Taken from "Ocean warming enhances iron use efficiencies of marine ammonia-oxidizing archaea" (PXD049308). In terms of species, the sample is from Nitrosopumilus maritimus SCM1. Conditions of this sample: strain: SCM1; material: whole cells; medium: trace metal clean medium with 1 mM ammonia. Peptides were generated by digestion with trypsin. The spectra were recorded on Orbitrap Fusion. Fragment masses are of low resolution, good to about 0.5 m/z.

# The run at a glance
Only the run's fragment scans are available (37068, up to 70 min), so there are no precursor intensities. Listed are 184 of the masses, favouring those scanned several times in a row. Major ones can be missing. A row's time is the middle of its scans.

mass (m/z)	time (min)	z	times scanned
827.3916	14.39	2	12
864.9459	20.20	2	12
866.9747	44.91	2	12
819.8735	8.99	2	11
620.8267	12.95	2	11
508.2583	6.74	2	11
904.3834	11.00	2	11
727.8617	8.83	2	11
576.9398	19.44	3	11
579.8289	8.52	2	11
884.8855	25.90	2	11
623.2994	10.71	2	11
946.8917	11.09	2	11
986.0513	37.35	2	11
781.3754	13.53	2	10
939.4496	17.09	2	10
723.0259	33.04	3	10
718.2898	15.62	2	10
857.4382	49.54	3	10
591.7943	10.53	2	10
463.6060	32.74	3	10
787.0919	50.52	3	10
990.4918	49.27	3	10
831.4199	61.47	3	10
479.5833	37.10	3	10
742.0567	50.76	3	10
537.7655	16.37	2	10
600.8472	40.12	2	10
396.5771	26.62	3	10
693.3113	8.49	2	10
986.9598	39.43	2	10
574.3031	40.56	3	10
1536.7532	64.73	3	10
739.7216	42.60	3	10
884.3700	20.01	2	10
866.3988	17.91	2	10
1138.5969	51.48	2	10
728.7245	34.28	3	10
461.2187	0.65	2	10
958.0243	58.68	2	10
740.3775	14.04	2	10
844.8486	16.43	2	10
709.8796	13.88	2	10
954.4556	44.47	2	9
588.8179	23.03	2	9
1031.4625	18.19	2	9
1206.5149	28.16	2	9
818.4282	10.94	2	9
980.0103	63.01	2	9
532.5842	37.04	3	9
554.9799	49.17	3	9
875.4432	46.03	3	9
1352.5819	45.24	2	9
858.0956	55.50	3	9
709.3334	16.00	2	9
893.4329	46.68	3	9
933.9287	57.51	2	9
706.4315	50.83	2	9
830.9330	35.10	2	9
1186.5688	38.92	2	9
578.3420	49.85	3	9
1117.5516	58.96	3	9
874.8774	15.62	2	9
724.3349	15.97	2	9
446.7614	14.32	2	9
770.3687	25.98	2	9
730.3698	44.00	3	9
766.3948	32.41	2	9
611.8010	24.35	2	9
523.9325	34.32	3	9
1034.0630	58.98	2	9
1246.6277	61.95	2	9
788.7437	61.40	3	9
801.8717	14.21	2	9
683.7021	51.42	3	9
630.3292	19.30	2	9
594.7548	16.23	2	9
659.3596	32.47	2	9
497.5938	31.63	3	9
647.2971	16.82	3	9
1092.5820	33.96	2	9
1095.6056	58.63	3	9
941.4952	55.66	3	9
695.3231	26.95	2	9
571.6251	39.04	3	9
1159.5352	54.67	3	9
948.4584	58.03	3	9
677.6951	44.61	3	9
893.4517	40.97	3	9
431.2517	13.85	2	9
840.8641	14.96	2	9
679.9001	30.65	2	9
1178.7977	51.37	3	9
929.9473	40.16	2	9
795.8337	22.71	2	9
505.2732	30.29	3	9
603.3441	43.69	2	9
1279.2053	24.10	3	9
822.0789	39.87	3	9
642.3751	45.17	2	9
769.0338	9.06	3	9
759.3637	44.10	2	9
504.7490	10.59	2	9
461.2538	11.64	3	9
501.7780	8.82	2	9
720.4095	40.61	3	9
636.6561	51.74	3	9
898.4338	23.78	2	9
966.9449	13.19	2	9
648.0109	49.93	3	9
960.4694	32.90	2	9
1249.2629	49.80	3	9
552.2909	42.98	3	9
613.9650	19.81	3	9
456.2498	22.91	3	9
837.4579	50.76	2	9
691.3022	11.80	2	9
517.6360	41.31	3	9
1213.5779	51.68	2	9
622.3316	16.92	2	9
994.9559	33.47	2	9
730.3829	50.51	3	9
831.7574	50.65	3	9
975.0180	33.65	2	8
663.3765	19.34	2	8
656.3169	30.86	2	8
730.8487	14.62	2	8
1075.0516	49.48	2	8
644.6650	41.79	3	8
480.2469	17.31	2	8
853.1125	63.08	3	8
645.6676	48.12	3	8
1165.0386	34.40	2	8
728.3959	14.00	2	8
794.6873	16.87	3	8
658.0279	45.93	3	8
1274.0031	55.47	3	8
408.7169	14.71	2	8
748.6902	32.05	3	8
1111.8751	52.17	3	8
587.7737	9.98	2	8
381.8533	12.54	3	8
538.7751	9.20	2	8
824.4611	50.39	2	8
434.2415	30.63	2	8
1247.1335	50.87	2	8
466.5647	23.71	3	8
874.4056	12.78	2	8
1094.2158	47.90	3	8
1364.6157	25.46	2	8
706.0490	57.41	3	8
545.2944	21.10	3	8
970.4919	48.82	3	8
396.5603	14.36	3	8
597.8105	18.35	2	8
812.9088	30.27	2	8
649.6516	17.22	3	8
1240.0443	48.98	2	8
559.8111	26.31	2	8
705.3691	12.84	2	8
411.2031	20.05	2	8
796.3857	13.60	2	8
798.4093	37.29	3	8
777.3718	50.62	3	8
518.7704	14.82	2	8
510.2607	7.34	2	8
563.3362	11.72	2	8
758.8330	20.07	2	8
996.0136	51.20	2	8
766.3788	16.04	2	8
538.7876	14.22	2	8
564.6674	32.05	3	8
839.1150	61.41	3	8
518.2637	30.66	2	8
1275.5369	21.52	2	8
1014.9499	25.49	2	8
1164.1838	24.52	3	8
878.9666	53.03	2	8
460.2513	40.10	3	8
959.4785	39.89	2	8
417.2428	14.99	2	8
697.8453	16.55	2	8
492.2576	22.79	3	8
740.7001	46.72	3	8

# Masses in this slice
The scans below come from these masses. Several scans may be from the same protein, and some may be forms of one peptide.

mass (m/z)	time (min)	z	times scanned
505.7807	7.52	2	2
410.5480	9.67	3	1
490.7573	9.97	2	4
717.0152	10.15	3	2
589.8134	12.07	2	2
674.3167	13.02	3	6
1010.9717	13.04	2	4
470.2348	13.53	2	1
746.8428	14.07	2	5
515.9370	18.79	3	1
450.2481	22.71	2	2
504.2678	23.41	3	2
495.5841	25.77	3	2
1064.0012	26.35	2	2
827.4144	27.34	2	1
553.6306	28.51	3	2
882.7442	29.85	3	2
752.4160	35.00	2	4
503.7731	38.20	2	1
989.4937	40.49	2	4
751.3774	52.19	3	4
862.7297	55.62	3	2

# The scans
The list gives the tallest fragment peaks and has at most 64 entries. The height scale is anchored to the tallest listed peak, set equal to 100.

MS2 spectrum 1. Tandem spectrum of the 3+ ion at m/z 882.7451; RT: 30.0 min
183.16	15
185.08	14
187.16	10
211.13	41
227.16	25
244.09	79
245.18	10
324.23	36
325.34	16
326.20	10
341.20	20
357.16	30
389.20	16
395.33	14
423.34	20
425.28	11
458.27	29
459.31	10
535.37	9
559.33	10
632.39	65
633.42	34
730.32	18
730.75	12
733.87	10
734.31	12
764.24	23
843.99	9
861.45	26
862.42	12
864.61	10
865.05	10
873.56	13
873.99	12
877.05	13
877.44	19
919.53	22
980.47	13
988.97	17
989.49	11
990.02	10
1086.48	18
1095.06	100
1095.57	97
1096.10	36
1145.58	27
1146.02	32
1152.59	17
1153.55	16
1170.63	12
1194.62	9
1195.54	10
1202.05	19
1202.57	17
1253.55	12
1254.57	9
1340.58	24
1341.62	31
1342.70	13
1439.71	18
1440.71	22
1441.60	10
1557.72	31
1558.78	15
Best match: DQLTPDQYEIC[Carbamidomethyl]INHGTEPPFSGK (prob. 90%)
Source protein: peptide-methionine (R)-S-oxide reductase (Nmar_0697, A9A4A4)
Labelled peaks: y(2)-NH3 at 187.16; b(2)-NH3 at 227.16; b(2) at 244.09; b(3) at 357.16; b(4) at 458.27; b(4)+i at 459.31; y(5) at 535.37; y(6) at 632.39; y(6)+i at 633.42; y(20)^3 at 764.24; b(14)^2 at 864.61; p-H2O^3 at 877.05; y(9) at 919.53; y(17)^2 at 988.97; y(19)^2 at 1095.06; y(20)^2 at 1146.02; y(11)-H2O at 1152.59; y(11) at 1170.63; y(21)^2 at 1202.05

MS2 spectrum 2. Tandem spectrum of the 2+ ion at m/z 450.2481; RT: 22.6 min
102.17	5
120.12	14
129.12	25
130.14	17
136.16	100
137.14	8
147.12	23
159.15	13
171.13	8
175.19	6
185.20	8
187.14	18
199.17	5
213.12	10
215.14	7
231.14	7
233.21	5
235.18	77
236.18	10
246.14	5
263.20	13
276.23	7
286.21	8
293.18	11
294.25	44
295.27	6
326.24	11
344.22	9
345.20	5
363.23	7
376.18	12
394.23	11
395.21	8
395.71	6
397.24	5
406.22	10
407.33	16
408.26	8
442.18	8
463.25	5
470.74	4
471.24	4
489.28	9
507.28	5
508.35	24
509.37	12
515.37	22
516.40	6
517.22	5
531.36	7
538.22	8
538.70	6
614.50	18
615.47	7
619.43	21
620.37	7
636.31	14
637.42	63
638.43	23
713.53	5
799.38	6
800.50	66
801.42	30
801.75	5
Best match: VYETLFK (prob. 99%)
Source protein: DNA ligase (lig, A9A3K1)
Labelled peaks: imm. F at 120.12; y(1)-H2O at 129.12; imm. Y at 136.16; y(1) at 147.12; a(2) at 235.18; b(2) at 263.20; y(2)-H2O at 276.23; y(2) at 294.25; y(3) at 407.33; y(4) at 508.35; y(5)-H2O at 619.43; y(5) at 637.42; y(5)+i at 638.43; y(6) at 800.50; y(6)+i at 801.42

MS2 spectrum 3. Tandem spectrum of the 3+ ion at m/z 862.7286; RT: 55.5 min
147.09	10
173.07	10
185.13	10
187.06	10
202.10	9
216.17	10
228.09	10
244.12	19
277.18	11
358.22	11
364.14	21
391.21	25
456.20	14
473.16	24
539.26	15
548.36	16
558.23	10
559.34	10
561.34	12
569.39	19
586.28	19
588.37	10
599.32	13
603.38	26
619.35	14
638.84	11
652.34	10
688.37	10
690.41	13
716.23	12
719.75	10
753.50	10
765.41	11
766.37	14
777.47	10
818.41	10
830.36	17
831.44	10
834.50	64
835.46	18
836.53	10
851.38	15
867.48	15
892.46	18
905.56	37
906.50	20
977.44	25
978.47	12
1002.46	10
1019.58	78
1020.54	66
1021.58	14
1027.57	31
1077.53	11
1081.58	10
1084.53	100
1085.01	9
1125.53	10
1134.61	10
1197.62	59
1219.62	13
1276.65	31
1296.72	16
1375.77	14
Best match: NENDIEDFFENSINAGSEGLMLK (prob. 99%)
Source protein: DNA ligase (lig, A9A3K1)
Labelled peaks: y(1) at 147.09; a(2) at 216.17; b(2) at 244.12; b(3) at 358.22; y(3) at 391.21; b(4)-NH3 at 456.20; b(4) at 473.16; y(5) at 561.34; b(5) at 586.28; y(6) at 690.41; y(7) at 777.47; b(7) at 830.36; b(7)+i at 831.44; y(8) at 834.50; y(8)+i at 835.46; y(9) at 905.56; y(9)+i at 906.50; b(8) at 977.44; b(8)+i at 978.47; y(10) at 1019.58; y(12) at 1219.62

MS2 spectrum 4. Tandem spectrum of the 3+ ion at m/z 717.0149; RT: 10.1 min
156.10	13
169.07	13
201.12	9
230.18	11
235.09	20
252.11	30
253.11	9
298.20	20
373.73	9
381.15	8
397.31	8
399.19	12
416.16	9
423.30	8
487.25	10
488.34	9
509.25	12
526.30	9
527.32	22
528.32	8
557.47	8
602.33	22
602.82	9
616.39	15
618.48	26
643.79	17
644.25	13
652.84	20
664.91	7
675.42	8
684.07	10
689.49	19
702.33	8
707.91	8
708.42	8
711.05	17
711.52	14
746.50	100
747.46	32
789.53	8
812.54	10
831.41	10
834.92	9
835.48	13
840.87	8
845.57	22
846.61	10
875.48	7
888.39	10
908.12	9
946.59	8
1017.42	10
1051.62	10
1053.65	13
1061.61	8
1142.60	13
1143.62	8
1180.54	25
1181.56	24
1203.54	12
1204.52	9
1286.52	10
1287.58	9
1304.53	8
Best match: VGDEKDEDEADTVGATTLRK (prob. 99%)
Source protein: DNA topoisomerase 1 (Nmar_1322, A9A2H9)
Labelled peaks: y(7)^2 at 373.73; y(8)^2 at 423.30; b(9)^2 at 509.25; b(11)^2 at 602.33; y(5) at 618.48; b(12)-H2O^2 at 643.79; b(12)^2 at 652.84; y(19)^3 at 684.07; y(6) at 689.49; b(13)^2 at 702.33; p-H2O^3 at 711.05; y(7) at 746.50; y(7)+i at 747.46; y(8) at 845.57; y(8)+i at 846.61; b(8) at 888.39; y(9) at 946.59; b(9) at 1017.42; y(10) at 1061.61; b(11) at 1203.54; b(11)+i at 1204.52; b(12)-H2O at 1286.52; b(12)-H2O+i at 1287.58; b(12) at 1304.53

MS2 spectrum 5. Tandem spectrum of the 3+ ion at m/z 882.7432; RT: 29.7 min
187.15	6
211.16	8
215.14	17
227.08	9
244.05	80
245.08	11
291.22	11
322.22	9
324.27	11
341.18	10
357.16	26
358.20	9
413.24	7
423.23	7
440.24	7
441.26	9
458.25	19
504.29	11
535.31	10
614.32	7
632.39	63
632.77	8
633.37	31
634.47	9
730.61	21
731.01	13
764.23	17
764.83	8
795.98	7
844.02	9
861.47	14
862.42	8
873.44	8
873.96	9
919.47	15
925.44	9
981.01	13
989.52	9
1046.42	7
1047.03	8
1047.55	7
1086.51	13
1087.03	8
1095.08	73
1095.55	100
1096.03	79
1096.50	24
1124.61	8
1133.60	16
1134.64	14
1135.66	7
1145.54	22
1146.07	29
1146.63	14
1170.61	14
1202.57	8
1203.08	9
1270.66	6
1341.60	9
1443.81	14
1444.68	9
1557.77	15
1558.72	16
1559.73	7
The same precursor as scan 1 and at about the same time. Shared peaks include scan 1's b(4), y(5), y(6), y(9), y(11), y(19)^2, y(20)^2 and y(20)^3.
Best match: DQLTPDQYEIC[Carbamidomethyl]INHGTEPPFSGK (prob. 99%)
Source protein: peptide-methionine (R)-S-oxide reductase (Nmar_0697, A9A4A4)
Labelled peaks: y(2)-NH3 at 187.15; b(2)-NH3 at 227.08; b(2) at 244.05; y(3) at 291.22; b(3) at 357.16; b(3)+i at 358.20; b(4)-H2O at 440.24; b(4)-NH3 at 441.26; b(4) at 458.25; y(5) at 535.31; y(6)-H2O at 614.32; y(6) at 632.39; y(20)^3 at 764.23; y(9) at 919.47; y(18)^2 at 1046.42; b(18)-H2O^2 at 1047.55; y(19)^2 at 1095.08; b(19)-H2O^2 at 1096.03; y(20)^2 at 1145.54; y(11) at 1170.61; y(13) at 1443.81; y(13)+i at 1444.68

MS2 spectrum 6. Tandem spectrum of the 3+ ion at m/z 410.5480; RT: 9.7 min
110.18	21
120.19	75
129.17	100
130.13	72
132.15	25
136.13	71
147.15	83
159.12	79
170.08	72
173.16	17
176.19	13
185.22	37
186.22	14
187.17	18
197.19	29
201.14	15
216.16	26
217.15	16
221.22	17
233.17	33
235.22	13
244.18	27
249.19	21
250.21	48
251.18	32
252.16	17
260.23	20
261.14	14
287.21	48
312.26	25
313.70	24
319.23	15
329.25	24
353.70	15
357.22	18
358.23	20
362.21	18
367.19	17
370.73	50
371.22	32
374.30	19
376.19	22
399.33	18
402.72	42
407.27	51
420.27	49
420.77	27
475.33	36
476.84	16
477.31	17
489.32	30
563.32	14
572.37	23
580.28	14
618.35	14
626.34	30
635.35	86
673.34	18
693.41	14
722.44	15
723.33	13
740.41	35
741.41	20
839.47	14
Best match: NYLVNHDNIK (prob. 99%)
Source protein: DNA topoisomerase 1 (Nmar_1322, A9A2H9)
Labelled peaks: imm. H at 110.18; y(1)-H2O at 129.17; imm. Y at 136.13; y(1) at 147.15; a(2) at 250.21; y(2) at 260.23; y(5)^2 at 313.70; y(3)-NH3 at 357.22; y(6)^2 at 370.73; y(3) at 374.30; y(7)^2 at 420.27; y(8)^2 or b(8)-H2O^2 at 476.84; y(4) at 489.32; y(5) at 626.34; y(6) at 740.41; y(7) at 839.47

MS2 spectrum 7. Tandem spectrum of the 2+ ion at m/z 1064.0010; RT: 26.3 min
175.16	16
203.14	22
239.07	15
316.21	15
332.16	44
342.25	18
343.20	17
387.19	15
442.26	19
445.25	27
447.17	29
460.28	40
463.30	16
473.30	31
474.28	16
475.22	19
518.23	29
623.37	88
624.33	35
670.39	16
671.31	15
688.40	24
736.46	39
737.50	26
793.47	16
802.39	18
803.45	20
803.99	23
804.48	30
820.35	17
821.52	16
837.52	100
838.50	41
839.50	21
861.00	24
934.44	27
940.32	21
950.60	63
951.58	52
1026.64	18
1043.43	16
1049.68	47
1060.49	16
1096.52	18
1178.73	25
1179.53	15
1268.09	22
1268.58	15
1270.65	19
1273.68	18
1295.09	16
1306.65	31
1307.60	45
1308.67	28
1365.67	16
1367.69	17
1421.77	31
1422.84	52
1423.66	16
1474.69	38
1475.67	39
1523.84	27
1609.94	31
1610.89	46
Best match: MAEDASTNEEVITLYQGQK (prob. 99%)
Source protein: DNA ligase (lig, A9A3K1)
Labelled peaks: a(2) at 175.16; b(2) at 203.14; b(3) or y(3) at 332.16; y(4)-H2O at 442.26; b(4) at 447.17; y(4) at 460.28; b(5) at 518.23; y(5) at 623.37; y(5)+i at 624.33; b(7)-H2O at 688.40; y(6) at 736.46; b(8)-H2O at 802.39; b(8)-NH3 at 803.45; b(8) at 820.35; y(7) at 837.52; y(7)+i at 838.50; y(8) at 950.60; y(9) at 1049.68; b(10)-H2O at 1060.49; y(10) at 1178.73; y(11) at 1307.60; y(11)+i at 1308.67; y(12) at 1421.77; y(14) at 1609.94

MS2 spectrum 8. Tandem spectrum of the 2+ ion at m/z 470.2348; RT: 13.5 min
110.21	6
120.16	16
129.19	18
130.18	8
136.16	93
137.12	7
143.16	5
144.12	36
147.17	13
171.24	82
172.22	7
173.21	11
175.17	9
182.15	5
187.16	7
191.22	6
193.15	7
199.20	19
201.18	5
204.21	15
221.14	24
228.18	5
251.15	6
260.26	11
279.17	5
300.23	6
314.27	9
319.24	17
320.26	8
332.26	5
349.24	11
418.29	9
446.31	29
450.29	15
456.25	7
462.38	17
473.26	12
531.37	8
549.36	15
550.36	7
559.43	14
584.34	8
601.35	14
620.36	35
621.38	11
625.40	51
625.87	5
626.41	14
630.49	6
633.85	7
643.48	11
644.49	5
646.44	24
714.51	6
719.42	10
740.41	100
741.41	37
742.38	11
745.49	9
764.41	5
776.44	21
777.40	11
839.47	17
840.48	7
Best match: YGVAVMDGK (prob. 99%)
Source protein: DNA topoisomerase 1 (Nmar_1322, A9A2H9)
Labelled peaks: y(1)-H2O at 129.19; y(1) at 147.17; y(2)-NH3 at 187.16; a(2) at 193.15; y(2) at 204.21; b(2) at 221.14; y(3) at 319.24; b(3) at 320.26; y(4) at 450.29; y(5) at 549.36; y(5)+i at 550.36; y(6) at 620.36; y(7) at 719.42; y(8) at 776.44; y(8)+i at 777.40

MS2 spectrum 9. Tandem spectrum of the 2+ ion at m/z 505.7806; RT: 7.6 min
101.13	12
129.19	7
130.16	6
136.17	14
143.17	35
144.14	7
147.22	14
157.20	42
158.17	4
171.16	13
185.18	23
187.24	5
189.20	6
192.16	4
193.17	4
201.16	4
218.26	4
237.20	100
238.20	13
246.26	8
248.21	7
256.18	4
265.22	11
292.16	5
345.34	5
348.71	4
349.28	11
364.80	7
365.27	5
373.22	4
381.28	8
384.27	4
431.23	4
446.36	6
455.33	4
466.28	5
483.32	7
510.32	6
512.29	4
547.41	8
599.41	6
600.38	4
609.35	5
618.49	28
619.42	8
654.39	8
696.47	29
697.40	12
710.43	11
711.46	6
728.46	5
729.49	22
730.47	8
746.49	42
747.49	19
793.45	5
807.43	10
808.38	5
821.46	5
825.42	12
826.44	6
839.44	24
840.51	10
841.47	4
Best match: TYQATTVVK (prob. 99%)
Source protein: DNA topoisomerase 1 (Nmar_1322, A9A2H9)
Labelled peaks: y(1)-H2O at 129.19; imm. Y at 136.17; y(1) at 147.22; a(2) at 237.20; y(2) at 246.26; b(2) at 265.22; y(3) at 345.34; a(3) at 365.27; y(8)^2 at 455.33; y(5) at 547.41; y(6) at 618.49; y(6)+i at 619.42; y(7)-H2O at 728.46; y(7)-NH3 at 729.49; y(7)-NH3+i at 730.47; y(7) at 746.49

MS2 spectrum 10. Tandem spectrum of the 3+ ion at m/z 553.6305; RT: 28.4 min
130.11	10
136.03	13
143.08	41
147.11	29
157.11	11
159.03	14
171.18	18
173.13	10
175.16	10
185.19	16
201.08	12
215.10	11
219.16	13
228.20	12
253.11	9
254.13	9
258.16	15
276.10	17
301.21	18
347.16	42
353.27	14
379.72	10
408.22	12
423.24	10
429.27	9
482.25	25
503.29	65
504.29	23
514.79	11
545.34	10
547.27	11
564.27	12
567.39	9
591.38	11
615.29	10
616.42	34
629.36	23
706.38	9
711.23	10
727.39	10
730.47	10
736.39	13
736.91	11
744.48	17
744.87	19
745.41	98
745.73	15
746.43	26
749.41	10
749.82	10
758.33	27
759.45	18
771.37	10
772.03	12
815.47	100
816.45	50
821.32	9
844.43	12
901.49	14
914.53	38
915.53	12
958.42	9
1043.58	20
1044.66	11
Best match: LRPDFEGVELGVAEK (prob. 99%)
Source protein: DNA ligase (lig, A9A3K1)
Labelled peaks: y(1)-NH3 at 130.11; y(1) at 147.11; y(2)-H2O at 258.16; y(2) at 276.10; y(3) at 347.16; b(6)^2 at 379.72; b(7)^2 at 408.22; y(8)^2 at 423.24; y(4)-NH3 at 429.27; b(4) at 482.25; y(5) at 503.29; y(5)+i at 504.29; y(6) at 616.42; b(5) at 629.36; y(7) at 745.41; b(6) at 758.33; b(7) at 815.47; b(7)+i at 816.45; y(8) at 844.43; y(9) at 901.49; b(8) at 914.53; b(8)+i at 915.53; b(9) at 1043.58; b(9)+i at 1044.66

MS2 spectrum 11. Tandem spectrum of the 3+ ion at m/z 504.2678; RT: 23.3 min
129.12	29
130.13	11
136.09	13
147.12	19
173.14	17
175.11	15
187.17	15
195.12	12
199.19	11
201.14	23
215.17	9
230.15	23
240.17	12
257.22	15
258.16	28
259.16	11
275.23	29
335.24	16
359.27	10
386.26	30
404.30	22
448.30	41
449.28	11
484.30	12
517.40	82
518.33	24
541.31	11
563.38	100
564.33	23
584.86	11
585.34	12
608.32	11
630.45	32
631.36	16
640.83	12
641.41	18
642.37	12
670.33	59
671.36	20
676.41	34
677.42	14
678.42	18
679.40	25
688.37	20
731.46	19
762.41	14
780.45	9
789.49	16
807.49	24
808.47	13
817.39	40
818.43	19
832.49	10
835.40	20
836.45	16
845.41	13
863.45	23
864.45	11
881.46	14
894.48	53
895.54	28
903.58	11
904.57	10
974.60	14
Best match: GGDLGHAATTILEQK (prob. 99%)
Source protein: DNA ligase (lig, A9A3K1)
Labelled peaks: y(1) at 147.12; b(3) at 230.15; y(2)-H2O at 257.22; y(2)-NH3 at 258.16; y(2) at 275.23; y(3)-H2O at 386.26; y(3) at 404.30; y(4) at 517.40; y(4)+i at 518.33; y(11)^2 at 584.86; b(7) at 608.32; y(5) at 630.45; y(5)+i at 631.36; y(12)^2 at 641.41; b(8) at 679.40; y(6) at 731.46; b(9)-H2O at 762.41; b(9) at 780.45; y(7) at 832.49; b(10)-H2O at 863.45; b(10)-H2O+i at 864.45; b(10) at 881.46; y(8) at 903.58; y(9) at 974.60

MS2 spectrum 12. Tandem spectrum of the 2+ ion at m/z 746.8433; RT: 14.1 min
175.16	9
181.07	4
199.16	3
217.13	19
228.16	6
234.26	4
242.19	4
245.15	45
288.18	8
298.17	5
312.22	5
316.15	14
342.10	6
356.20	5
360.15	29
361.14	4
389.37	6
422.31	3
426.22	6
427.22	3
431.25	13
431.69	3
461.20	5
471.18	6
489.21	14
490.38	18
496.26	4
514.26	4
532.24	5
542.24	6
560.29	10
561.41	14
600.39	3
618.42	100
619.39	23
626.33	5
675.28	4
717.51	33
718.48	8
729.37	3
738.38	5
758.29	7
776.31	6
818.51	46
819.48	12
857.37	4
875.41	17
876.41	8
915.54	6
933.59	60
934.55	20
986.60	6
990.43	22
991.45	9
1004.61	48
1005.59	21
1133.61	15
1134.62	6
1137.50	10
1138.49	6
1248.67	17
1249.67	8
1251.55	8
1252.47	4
Best match: DEDEADTVGATTLR (prob. 99%)
Source protein: DNA topoisomerase 1 (Nmar_1322, A9A2H9)
Labelled peaks: y(1) at 175.16; a(2) at 217.13; b(2)-NH3 at 228.16; b(2) at 245.15; y(2) at 288.18; b(3)-H2O at 342.10; b(3) at 360.15; b(3)+i at 361.14; y(3) at 389.37; a(4) at 461.20; b(4)-H2O at 471.18; b(4) at 489.21; y(4) at 490.38; a(5) at 532.24; b(5)-H2O at 542.24; b(5) at 560.29; y(5) at 561.41; y(6)-H2O at 600.39; y(6) at 618.42; y(6)+i at 619.39; b(6) at 675.28; y(7) at 717.51; y(7)+i at 718.48; b(7)-H2O at 758.29; b(7) at 776.31; y(8) at 818.51; y(8)+i at 819.48; b(8)-H2O at 857.37; b(8) at 875.41; b(8)+i at 876.41; y(9)-H2O at 915.54; y(9) at 933.59; y(9)+i at 934.55; y(10)-H2O at 986.60; y(10) at 1004.61; y(10)+i at 1005.59; y(11) at 1133.61; y(11)+i at 1134.62; y(12) at 1248.67; y(12)+i at 1249.67

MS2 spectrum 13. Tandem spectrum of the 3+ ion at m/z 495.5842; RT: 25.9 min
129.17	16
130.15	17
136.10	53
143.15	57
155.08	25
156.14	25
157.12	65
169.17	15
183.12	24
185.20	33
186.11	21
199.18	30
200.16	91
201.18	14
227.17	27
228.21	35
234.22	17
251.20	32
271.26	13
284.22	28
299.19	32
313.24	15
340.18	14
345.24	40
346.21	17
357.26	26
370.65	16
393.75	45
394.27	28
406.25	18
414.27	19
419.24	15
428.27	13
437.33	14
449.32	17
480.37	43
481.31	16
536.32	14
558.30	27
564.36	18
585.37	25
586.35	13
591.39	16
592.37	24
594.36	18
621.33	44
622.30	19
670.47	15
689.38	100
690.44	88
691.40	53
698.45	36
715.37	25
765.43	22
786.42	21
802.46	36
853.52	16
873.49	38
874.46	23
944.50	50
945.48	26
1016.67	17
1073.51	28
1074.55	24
Best match: LANLEAAIMC[Carbamidomethyl]NHK (prob. 99%)
Source protein: DNA topoisomerase 1 (Nmar_1322, A9A2H9)
Labelled peaks: y(1)-H2O at 129.17; y(1)-NH3 at 130.15; a(2) at 157.12; b(2) at 185.20; a(3) at 271.26; y(2) at 284.22; b(3) at 299.19; y(5)^2 at 345.24; b(4)-H2O at 394.27; y(7)^2 at 437.33; y(4) at 558.30; b(11)-H2O^2 at 592.37; y(5) at 689.38; y(6) at 802.46; y(7) at 873.49; y(7)+i at 874.46; y(8) at 944.50; y(8)+i at 945.48; y(9) at 1073.51

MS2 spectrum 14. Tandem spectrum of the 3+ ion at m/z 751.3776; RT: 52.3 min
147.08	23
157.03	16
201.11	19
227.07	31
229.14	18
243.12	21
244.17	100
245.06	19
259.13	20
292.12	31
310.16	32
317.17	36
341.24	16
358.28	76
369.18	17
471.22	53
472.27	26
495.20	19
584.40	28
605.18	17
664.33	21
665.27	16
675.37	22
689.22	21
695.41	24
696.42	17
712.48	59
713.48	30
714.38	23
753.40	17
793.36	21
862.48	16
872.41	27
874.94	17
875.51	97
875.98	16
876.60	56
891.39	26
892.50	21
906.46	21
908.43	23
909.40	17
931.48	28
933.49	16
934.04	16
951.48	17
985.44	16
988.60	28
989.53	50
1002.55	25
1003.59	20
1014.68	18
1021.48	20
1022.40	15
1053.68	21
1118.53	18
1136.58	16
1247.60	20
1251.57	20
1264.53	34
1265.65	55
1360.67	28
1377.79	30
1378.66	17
Best match: VGTGFSDEDLDQLYQILNPK (prob. 99%)
Source protein: DNA ligase (lig, A9A3K1)
Labelled peaks: y(1) at 147.08; b(2) at 157.03; y(2) at 244.17; y(3)-NH3 at 341.24; y(3) at 358.28; y(4) at 471.22; y(5) at 584.40; b(7) at 664.33; b(13)^2 at 689.22; y(6)-NH3 at 695.41; y(6) at 712.48; y(6)+i at 713.48; b(8) at 793.36; y(7) at 875.51; b(16)^2 at 891.39; b(9) at 908.43; b(9)+i at 909.40; y(8) at 988.60; b(10) at 1021.48; b(10)+i at 1022.40; b(19)^2 at 1053.68; b(11) at 1136.58; b(12) at 1264.53

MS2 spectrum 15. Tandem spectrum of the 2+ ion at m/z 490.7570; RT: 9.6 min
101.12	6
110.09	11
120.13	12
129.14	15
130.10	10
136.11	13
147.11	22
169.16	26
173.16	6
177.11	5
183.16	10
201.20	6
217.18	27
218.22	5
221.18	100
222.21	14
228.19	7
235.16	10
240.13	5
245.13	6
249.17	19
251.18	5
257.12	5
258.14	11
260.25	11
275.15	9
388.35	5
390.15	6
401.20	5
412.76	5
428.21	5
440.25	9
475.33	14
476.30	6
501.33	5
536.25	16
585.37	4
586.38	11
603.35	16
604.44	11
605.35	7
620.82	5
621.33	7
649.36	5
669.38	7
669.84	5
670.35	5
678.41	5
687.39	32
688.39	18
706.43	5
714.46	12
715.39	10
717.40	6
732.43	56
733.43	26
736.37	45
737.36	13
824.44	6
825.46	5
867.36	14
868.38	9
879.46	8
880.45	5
Best match: TFEQSLQK (prob. 99%)
Source protein: DNA topoisomerase 1 (Nmar_1322, A9A2H9)
Labelled peaks: imm. F at 120.13; y(1)-H2O at 129.14; y(1) at 147.11; a(2) at 221.18; b(2) at 249.17; y(2)-H2O at 257.12; y(2)-NH3 at 258.14; y(2) at 275.15; y(3) at 388.35; y(7)^2 at 440.25; y(4) at 475.33; y(5)-H2O at 585.37; y(5)-NH3 at 586.38; y(5) at 603.35; a(6) at 678.41; b(6) at 706.43; y(6) at 732.43; y(6)+i at 733.43; y(7) at 879.46; y(7)+i at 880.45

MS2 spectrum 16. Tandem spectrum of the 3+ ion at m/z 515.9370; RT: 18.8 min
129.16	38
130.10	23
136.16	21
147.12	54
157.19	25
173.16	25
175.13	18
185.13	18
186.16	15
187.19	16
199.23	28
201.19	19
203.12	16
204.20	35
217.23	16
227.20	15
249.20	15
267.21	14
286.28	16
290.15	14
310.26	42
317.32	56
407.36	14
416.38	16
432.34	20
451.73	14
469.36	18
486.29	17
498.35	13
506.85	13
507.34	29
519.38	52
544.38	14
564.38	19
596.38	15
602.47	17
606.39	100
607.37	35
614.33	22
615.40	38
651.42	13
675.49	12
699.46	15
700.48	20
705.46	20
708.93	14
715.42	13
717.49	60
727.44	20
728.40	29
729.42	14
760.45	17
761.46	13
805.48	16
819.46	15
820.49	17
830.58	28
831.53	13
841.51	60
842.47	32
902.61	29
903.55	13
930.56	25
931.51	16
Best match: ILEHAYNVSSDLGK (prob. 99%)
Source protein: DNA ligase (lig, A9A3K1)
Labelled peaks: y(1)-H2O at 129.16; imm. Y at 136.16; y(1) at 147.12; y(2)-NH3 at 187.19; a(2) at 199.23; y(2) at 204.20; b(2) at 227.20; y(3) at 317.32; y(4) at 432.34; y(5) at 519.38; b(5) at 564.38; y(6) at 606.39; y(6)+i at 607.37; b(11)^2 at 615.40; a(6) at 699.46; b(13)^2 at 700.48; y(7) at 705.46; b(6) at 727.44; y(8) at 819.46; b(7) at 841.51; b(7)+i at 842.47

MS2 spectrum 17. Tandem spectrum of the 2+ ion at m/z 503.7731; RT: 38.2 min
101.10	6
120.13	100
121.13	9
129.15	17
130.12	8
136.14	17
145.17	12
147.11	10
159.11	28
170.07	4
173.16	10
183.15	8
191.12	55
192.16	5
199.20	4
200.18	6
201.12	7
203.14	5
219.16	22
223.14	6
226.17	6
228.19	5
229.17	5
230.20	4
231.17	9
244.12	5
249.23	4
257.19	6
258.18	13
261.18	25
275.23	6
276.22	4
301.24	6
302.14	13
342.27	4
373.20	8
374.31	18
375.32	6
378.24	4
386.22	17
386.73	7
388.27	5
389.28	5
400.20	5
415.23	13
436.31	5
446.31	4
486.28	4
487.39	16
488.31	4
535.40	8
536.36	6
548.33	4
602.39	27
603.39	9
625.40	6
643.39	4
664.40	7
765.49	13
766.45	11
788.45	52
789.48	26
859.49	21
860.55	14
Best match: FAWDILNK (prob. 99%)
Source protein: Roadblock/LC7 family protein (Nmar_0370, A9A567)
Labelled peaks: y(1)-H2O at 129.15; y(1) at 147.11; imm. W at 159.11; a(2) at 191.12; b(2)-H2O at 201.12; b(2) at 219.16; y(2) at 261.18; y(3) at 374.31; y(3)+i at 375.32; y(4) at 487.39; y(4)+i at 488.31; y(5) at 602.39; y(5)+i at 603.39; y(6) at 788.45; y(6)+i at 789.48; y(7) at 859.49

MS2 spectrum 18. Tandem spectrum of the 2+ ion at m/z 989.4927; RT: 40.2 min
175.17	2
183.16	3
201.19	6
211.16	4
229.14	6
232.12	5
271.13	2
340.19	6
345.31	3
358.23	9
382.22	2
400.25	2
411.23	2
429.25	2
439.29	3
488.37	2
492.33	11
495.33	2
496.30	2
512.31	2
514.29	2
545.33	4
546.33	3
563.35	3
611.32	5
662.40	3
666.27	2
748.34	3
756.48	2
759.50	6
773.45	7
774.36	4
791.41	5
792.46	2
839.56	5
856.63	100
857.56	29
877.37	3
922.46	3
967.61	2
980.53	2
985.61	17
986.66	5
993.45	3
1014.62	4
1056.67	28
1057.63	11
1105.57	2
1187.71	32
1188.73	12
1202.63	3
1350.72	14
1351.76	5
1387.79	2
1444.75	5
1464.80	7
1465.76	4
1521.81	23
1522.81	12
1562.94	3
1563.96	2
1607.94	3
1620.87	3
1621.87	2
Best match: EVEVGNYMAEPPGIFIGR (prob. 99%)
Source protein: DNA topoisomerase 1 (Nmar_1322, A9A2H9)
Labelled peaks: y(1) at 175.17; a(2) at 201.19; b(2)-H2O at 211.16; b(2) at 229.14; y(2) at 232.12; b(3)-H2O at 340.19; y(3) at 345.31; b(3) at 358.23; a(4) at 429.25; b(4)-H2O at 439.29; y(4) at 492.33; b(5) at 514.29; b(6)-NH3 at 611.32; y(6) at 662.40; y(7) at 759.50; b(7)-H2O at 773.45; b(7) at 791.41; b(7)+i at 792.46; y(8)-NH3 at 839.56; y(8) at 856.63; y(8)+i at 857.56; b(8) at 922.46; y(9)-H2O at 967.61; p-H2O^2 at 980.53; y(9) at 985.61; y(9)+i at 986.66; b(9) at 993.45; y(10) at 1056.67; y(10)+i at 1057.63; b(10)-NH3 at 1105.57; y(11) at 1187.71; y(11)+i at 1188.73; b(11)-NH3 at 1202.63; y(12) at 1350.72; y(12)+i at 1351.76; y(13) at 1464.80; y(13)+i at 1465.76; y(14) at 1521.81; y(14)+i at 1522.81; y(15) at 1620.87; y(15)+i at 1621.87

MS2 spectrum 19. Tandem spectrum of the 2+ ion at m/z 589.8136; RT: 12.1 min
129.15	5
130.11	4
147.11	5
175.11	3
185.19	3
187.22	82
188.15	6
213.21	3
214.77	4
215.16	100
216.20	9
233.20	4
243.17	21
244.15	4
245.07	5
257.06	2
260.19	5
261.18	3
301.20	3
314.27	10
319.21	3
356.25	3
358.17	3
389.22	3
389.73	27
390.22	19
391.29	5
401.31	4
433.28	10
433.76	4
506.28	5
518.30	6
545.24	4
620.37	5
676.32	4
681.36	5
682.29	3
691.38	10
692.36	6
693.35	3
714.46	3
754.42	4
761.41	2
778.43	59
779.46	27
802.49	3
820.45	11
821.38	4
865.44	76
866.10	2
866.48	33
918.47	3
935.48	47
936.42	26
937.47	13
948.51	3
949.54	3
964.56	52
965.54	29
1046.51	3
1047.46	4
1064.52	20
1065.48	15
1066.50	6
Best match: TLVSPYQAGSR (prob. 99%)
Source protein: DNA ligase (lig, A9A3K1)
Labelled peaks: y(1) at 175.11; a(2) at 187.22; b(2) at 215.16; y(2)-NH3 at 245.07; y(3)-H2O at 301.20; b(3) at 314.27; y(3) at 319.21; y(7)^2 at 389.73; y(4) at 390.22; y(4)+i at 391.29; b(4) at 401.31; y(8)^2 at 433.28; y(5) at 518.30; y(6) at 681.36; y(6)+i at 682.29; y(7) at 778.43; y(7)+i at 779.46; y(8) at 865.44; y(9) at 964.56; y(9)+i at 965.54

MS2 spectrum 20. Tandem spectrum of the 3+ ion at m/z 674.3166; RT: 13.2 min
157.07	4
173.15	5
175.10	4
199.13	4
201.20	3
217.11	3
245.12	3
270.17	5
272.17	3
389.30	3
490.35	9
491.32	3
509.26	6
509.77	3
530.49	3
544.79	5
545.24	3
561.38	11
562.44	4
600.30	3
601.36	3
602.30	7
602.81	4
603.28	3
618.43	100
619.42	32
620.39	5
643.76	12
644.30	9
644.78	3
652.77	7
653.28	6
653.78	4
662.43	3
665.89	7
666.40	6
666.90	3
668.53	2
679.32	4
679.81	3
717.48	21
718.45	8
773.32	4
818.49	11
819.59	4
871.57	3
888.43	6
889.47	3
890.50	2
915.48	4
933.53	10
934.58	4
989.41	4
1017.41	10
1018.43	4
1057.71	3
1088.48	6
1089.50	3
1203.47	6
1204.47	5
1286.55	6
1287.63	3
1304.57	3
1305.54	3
Against scan 4, this peptide measures about 128.09 Da lighter. Recurring here: that scan's b(8), b(9), b(9)^2, b(11), b(11)^2, b(12) and b(12)^2. Shifted by that mass: scan 4's y(5) to 490.35 (y(4) here), y(6) to 561.38 (y(5) here), y(7) to 618.43 (y(6) here), y(8) to 717.48 (y(7) here), y(9) to 818.49 (y(8) here).
Best match: VGDEKDEDEADTVGATTLR (prob. 99%)
Source protein: DNA topoisomerase 1 (Nmar_1322, A9A2H9)
Labelled peaks: y(1) at 175.10; b(3) at 272.17; y(3) at 389.30; y(4) at 490.35; y(4)+i at 491.32; b(9)^2 at 509.26; b(10)^2 at 544.79; y(5) at 561.38; y(5)+i at 562.44; y(6)-NH3 at 601.36; b(11)^2 at 602.30; y(6) at 618.43; y(6)+i at 619.42; b(12)-H2O^2 at 643.76; b(6) at 644.30; b(12)^2 at 652.77; y(7) at 717.48; y(7)+i at 718.45; b(7) at 773.32; y(8) at 818.49; y(8)+i at 819.59; b(8) at 888.43; b(8)+i at 889.47; y(9) at 933.53; y(9)+i at 934.58; b(9) at 1017.41; b(9)+i at 1018.43; b(10) at 1088.48; b(10)+i at 1089.50; b(11) at 1203.47; b(11)+i at 1204.47; b(12)-H2O at 1286.55; b(12)-H2O+i at 1287.63; b(12) at 1304.57; b(12)+i at 1305.54

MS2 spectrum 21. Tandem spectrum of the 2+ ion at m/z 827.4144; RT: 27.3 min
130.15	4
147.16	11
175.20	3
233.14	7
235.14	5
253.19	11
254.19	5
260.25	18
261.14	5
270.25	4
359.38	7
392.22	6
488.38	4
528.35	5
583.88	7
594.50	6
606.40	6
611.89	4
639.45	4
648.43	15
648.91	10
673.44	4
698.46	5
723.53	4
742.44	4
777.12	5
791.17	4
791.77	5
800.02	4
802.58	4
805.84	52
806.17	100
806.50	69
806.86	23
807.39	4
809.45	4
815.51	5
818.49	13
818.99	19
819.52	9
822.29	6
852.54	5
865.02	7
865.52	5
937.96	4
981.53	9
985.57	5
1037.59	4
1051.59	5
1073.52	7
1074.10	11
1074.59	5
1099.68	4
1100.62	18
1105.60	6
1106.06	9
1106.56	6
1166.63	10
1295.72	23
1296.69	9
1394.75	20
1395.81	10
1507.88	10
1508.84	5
Best match: unknown

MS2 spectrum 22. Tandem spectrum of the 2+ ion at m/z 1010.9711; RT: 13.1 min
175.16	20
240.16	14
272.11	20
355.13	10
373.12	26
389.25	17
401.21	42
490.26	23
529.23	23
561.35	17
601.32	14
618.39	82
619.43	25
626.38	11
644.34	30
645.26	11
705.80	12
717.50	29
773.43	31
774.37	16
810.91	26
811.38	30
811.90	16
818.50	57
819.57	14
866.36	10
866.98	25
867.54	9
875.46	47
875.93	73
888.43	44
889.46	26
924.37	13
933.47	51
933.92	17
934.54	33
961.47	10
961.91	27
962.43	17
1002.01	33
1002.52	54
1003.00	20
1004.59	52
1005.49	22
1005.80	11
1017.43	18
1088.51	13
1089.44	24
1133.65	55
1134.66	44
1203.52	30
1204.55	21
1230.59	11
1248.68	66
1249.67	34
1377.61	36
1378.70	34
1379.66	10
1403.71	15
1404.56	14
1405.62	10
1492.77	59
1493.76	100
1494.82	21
The same neutral mass as scan 20, at another charge and at about the same time. Recurring here: that scan's y(1), y(3), y(4), y(5), y(6), y(7), y(8) and y(9).
Best match: VGDEKDEDEADTVGATTLR (prob. 99%)
Source protein: DNA topoisomerase 1 (Nmar_1322, A9A2H9)
Labelled peaks: y(1) at 175.16; b(3) at 272.11; y(3) at 389.25; b(4) at 401.21; y(4) at 490.26; b(5) at 529.23; y(5) at 561.35; y(6)-NH3 at 601.32; y(6) at 618.39; y(6)+i at 619.43; b(6)-H2O at 626.38; b(6) at 644.34; b(6)+i at 645.26; y(7) at 717.50; b(7) at 773.43; b(7)+i at 774.37; y(15)^2 at 811.38; y(8) at 818.50; y(8)+i at 819.57; y(16)^2 at 875.46; b(8) at 888.43; b(8)+i at 889.46; y(9) at 933.47; y(18)^2 at 961.47; p-H2O^2 at 1002.01; y(10) at 1004.59; y(10)+i at 1005.49; b(9) at 1017.43; b(10) at 1088.51; y(11) at 1133.65; y(11)+i at 1134.66; b(11) at 1203.52; b(11)+i at 1204.55; y(12)-H2O at 1230.59; y(12) at 1248.68; y(12)+i at 1249.67; y(13) at 1377.61; y(13)+i at 1378.70; b(13) at 1403.71; b(13)+i at 1404.56; y(14) at 1492.77

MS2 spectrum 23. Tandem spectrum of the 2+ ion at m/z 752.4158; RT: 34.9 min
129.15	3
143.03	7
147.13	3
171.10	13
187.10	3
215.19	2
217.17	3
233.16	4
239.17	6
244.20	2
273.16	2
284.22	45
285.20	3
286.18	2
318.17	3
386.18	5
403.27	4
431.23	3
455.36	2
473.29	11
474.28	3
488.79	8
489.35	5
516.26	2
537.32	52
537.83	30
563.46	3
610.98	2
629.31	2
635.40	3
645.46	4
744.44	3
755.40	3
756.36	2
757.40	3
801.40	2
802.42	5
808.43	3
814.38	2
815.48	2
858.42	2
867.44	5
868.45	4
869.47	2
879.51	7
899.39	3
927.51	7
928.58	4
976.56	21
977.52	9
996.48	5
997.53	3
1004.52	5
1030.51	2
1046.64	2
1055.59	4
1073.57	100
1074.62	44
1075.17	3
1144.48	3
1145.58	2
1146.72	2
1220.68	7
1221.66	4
Best match: GILFPPAYEAQGIK (prob. 99%)
Source protein: DNA topoisomerase 1 (Nmar_1322, A9A2H9)
Labelled peaks: y(1)-H2O at 129.15; y(1) at 147.13; b(2) at 171.10; b(3) at 284.22; a(4) at 403.27; y(9)^2 at 488.79; y(5) at 516.26; y(10)^2 at 537.32; y(11)^2 at 610.98; y(6) at 645.46; y(7) at 808.43; y(8) at 879.51; y(9) at 976.56; y(9)+i at 977.52; y(10)-H2O at 1055.59; y(10) at 1073.57; y(10)+i at 1074.62; y(11) at 1220.68; y(11)+i at 1221.66

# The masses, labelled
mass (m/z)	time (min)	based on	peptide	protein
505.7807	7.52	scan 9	TYQATTVVK	DNA topoisomerase 1 (A9A2H9)
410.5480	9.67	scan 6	NYLVNHDNIK	DNA topoisomerase 1 (A9A2H9)
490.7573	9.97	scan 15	TFEQSLQK	DNA topoisomerase 1 (A9A2H9)
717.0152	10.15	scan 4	VGDEKDEDEADTVGATTLRK	DNA topoisomerase 1 (A9A2H9)
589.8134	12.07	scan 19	TLVSPYQAGSR	lig
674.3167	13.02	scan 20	VGDEKDEDEADTVGATTLR	DNA topoisomerase 1 (A9A2H9)
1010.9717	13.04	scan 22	VGDEKDEDEADTVGATTLR	DNA topoisomerase 1 (A9A2H9)
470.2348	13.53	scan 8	YGVAVMDGK	DNA topoisomerase 1 (A9A2H9)
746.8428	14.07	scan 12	DEDEADTVGATTLR	DNA topoisomerase 1 (A9A2H9)
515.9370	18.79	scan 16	ILEHAYNVSSDLGK	lig
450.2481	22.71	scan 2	VYETLFK	lig
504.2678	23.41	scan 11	GGDLGHAATTILEQK	lig
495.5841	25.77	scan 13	LANLEAAIMC[Carbamidomethyl]NHK	DNA topoisomerase 1 (A9A2H9)
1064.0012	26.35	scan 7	MAEDASTNEEVITLYQGQK	lig
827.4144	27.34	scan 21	not assigned	-
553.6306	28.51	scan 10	LRPDFEGVELGVAEK	lig
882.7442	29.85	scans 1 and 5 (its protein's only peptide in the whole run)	DQLTPDQYEIC[Carbamidomethyl]INHGTEPPFSGK	peptide-methionine (R)-S-oxide reductase (A9A4A4) (rests on one peptide)
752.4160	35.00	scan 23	GILFPPAYEAQGIK	DNA topoisomerase 1 (A9A2H9)
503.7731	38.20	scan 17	FAWDILNK	Roadblock/LC7 family protein (A9A567)
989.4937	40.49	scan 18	EVEVGNYMAEPPGIFIGR	DNA topoisomerase 1 (A9A2H9)
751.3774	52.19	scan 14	VGTGFSDEDLDQLYQILNPK	lig
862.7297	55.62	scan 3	NENDIEDFFENSINAGSEGLMLK	lig

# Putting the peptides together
- Scans 2, 3, 7, 10, 11, 14, 16 and 19: 8 peptides of DNA ligase (lig, A9A3K1). These scans cover residues 49-63, 87-101, 116-122, 188-201, 384-417, 475-494 and 561-579 of its 588 residues.
- Scans 4, 6, 8, 9, 12, 13, 15, 18, 20, 22 and 23: 10 peptides of DNA topoisomerase 1 (Nmar_1322, A9A2H9). These scans cover residues 10-23, 124-150, 269-288, 367-385, 398-410 and 416-423 of its 551 residues.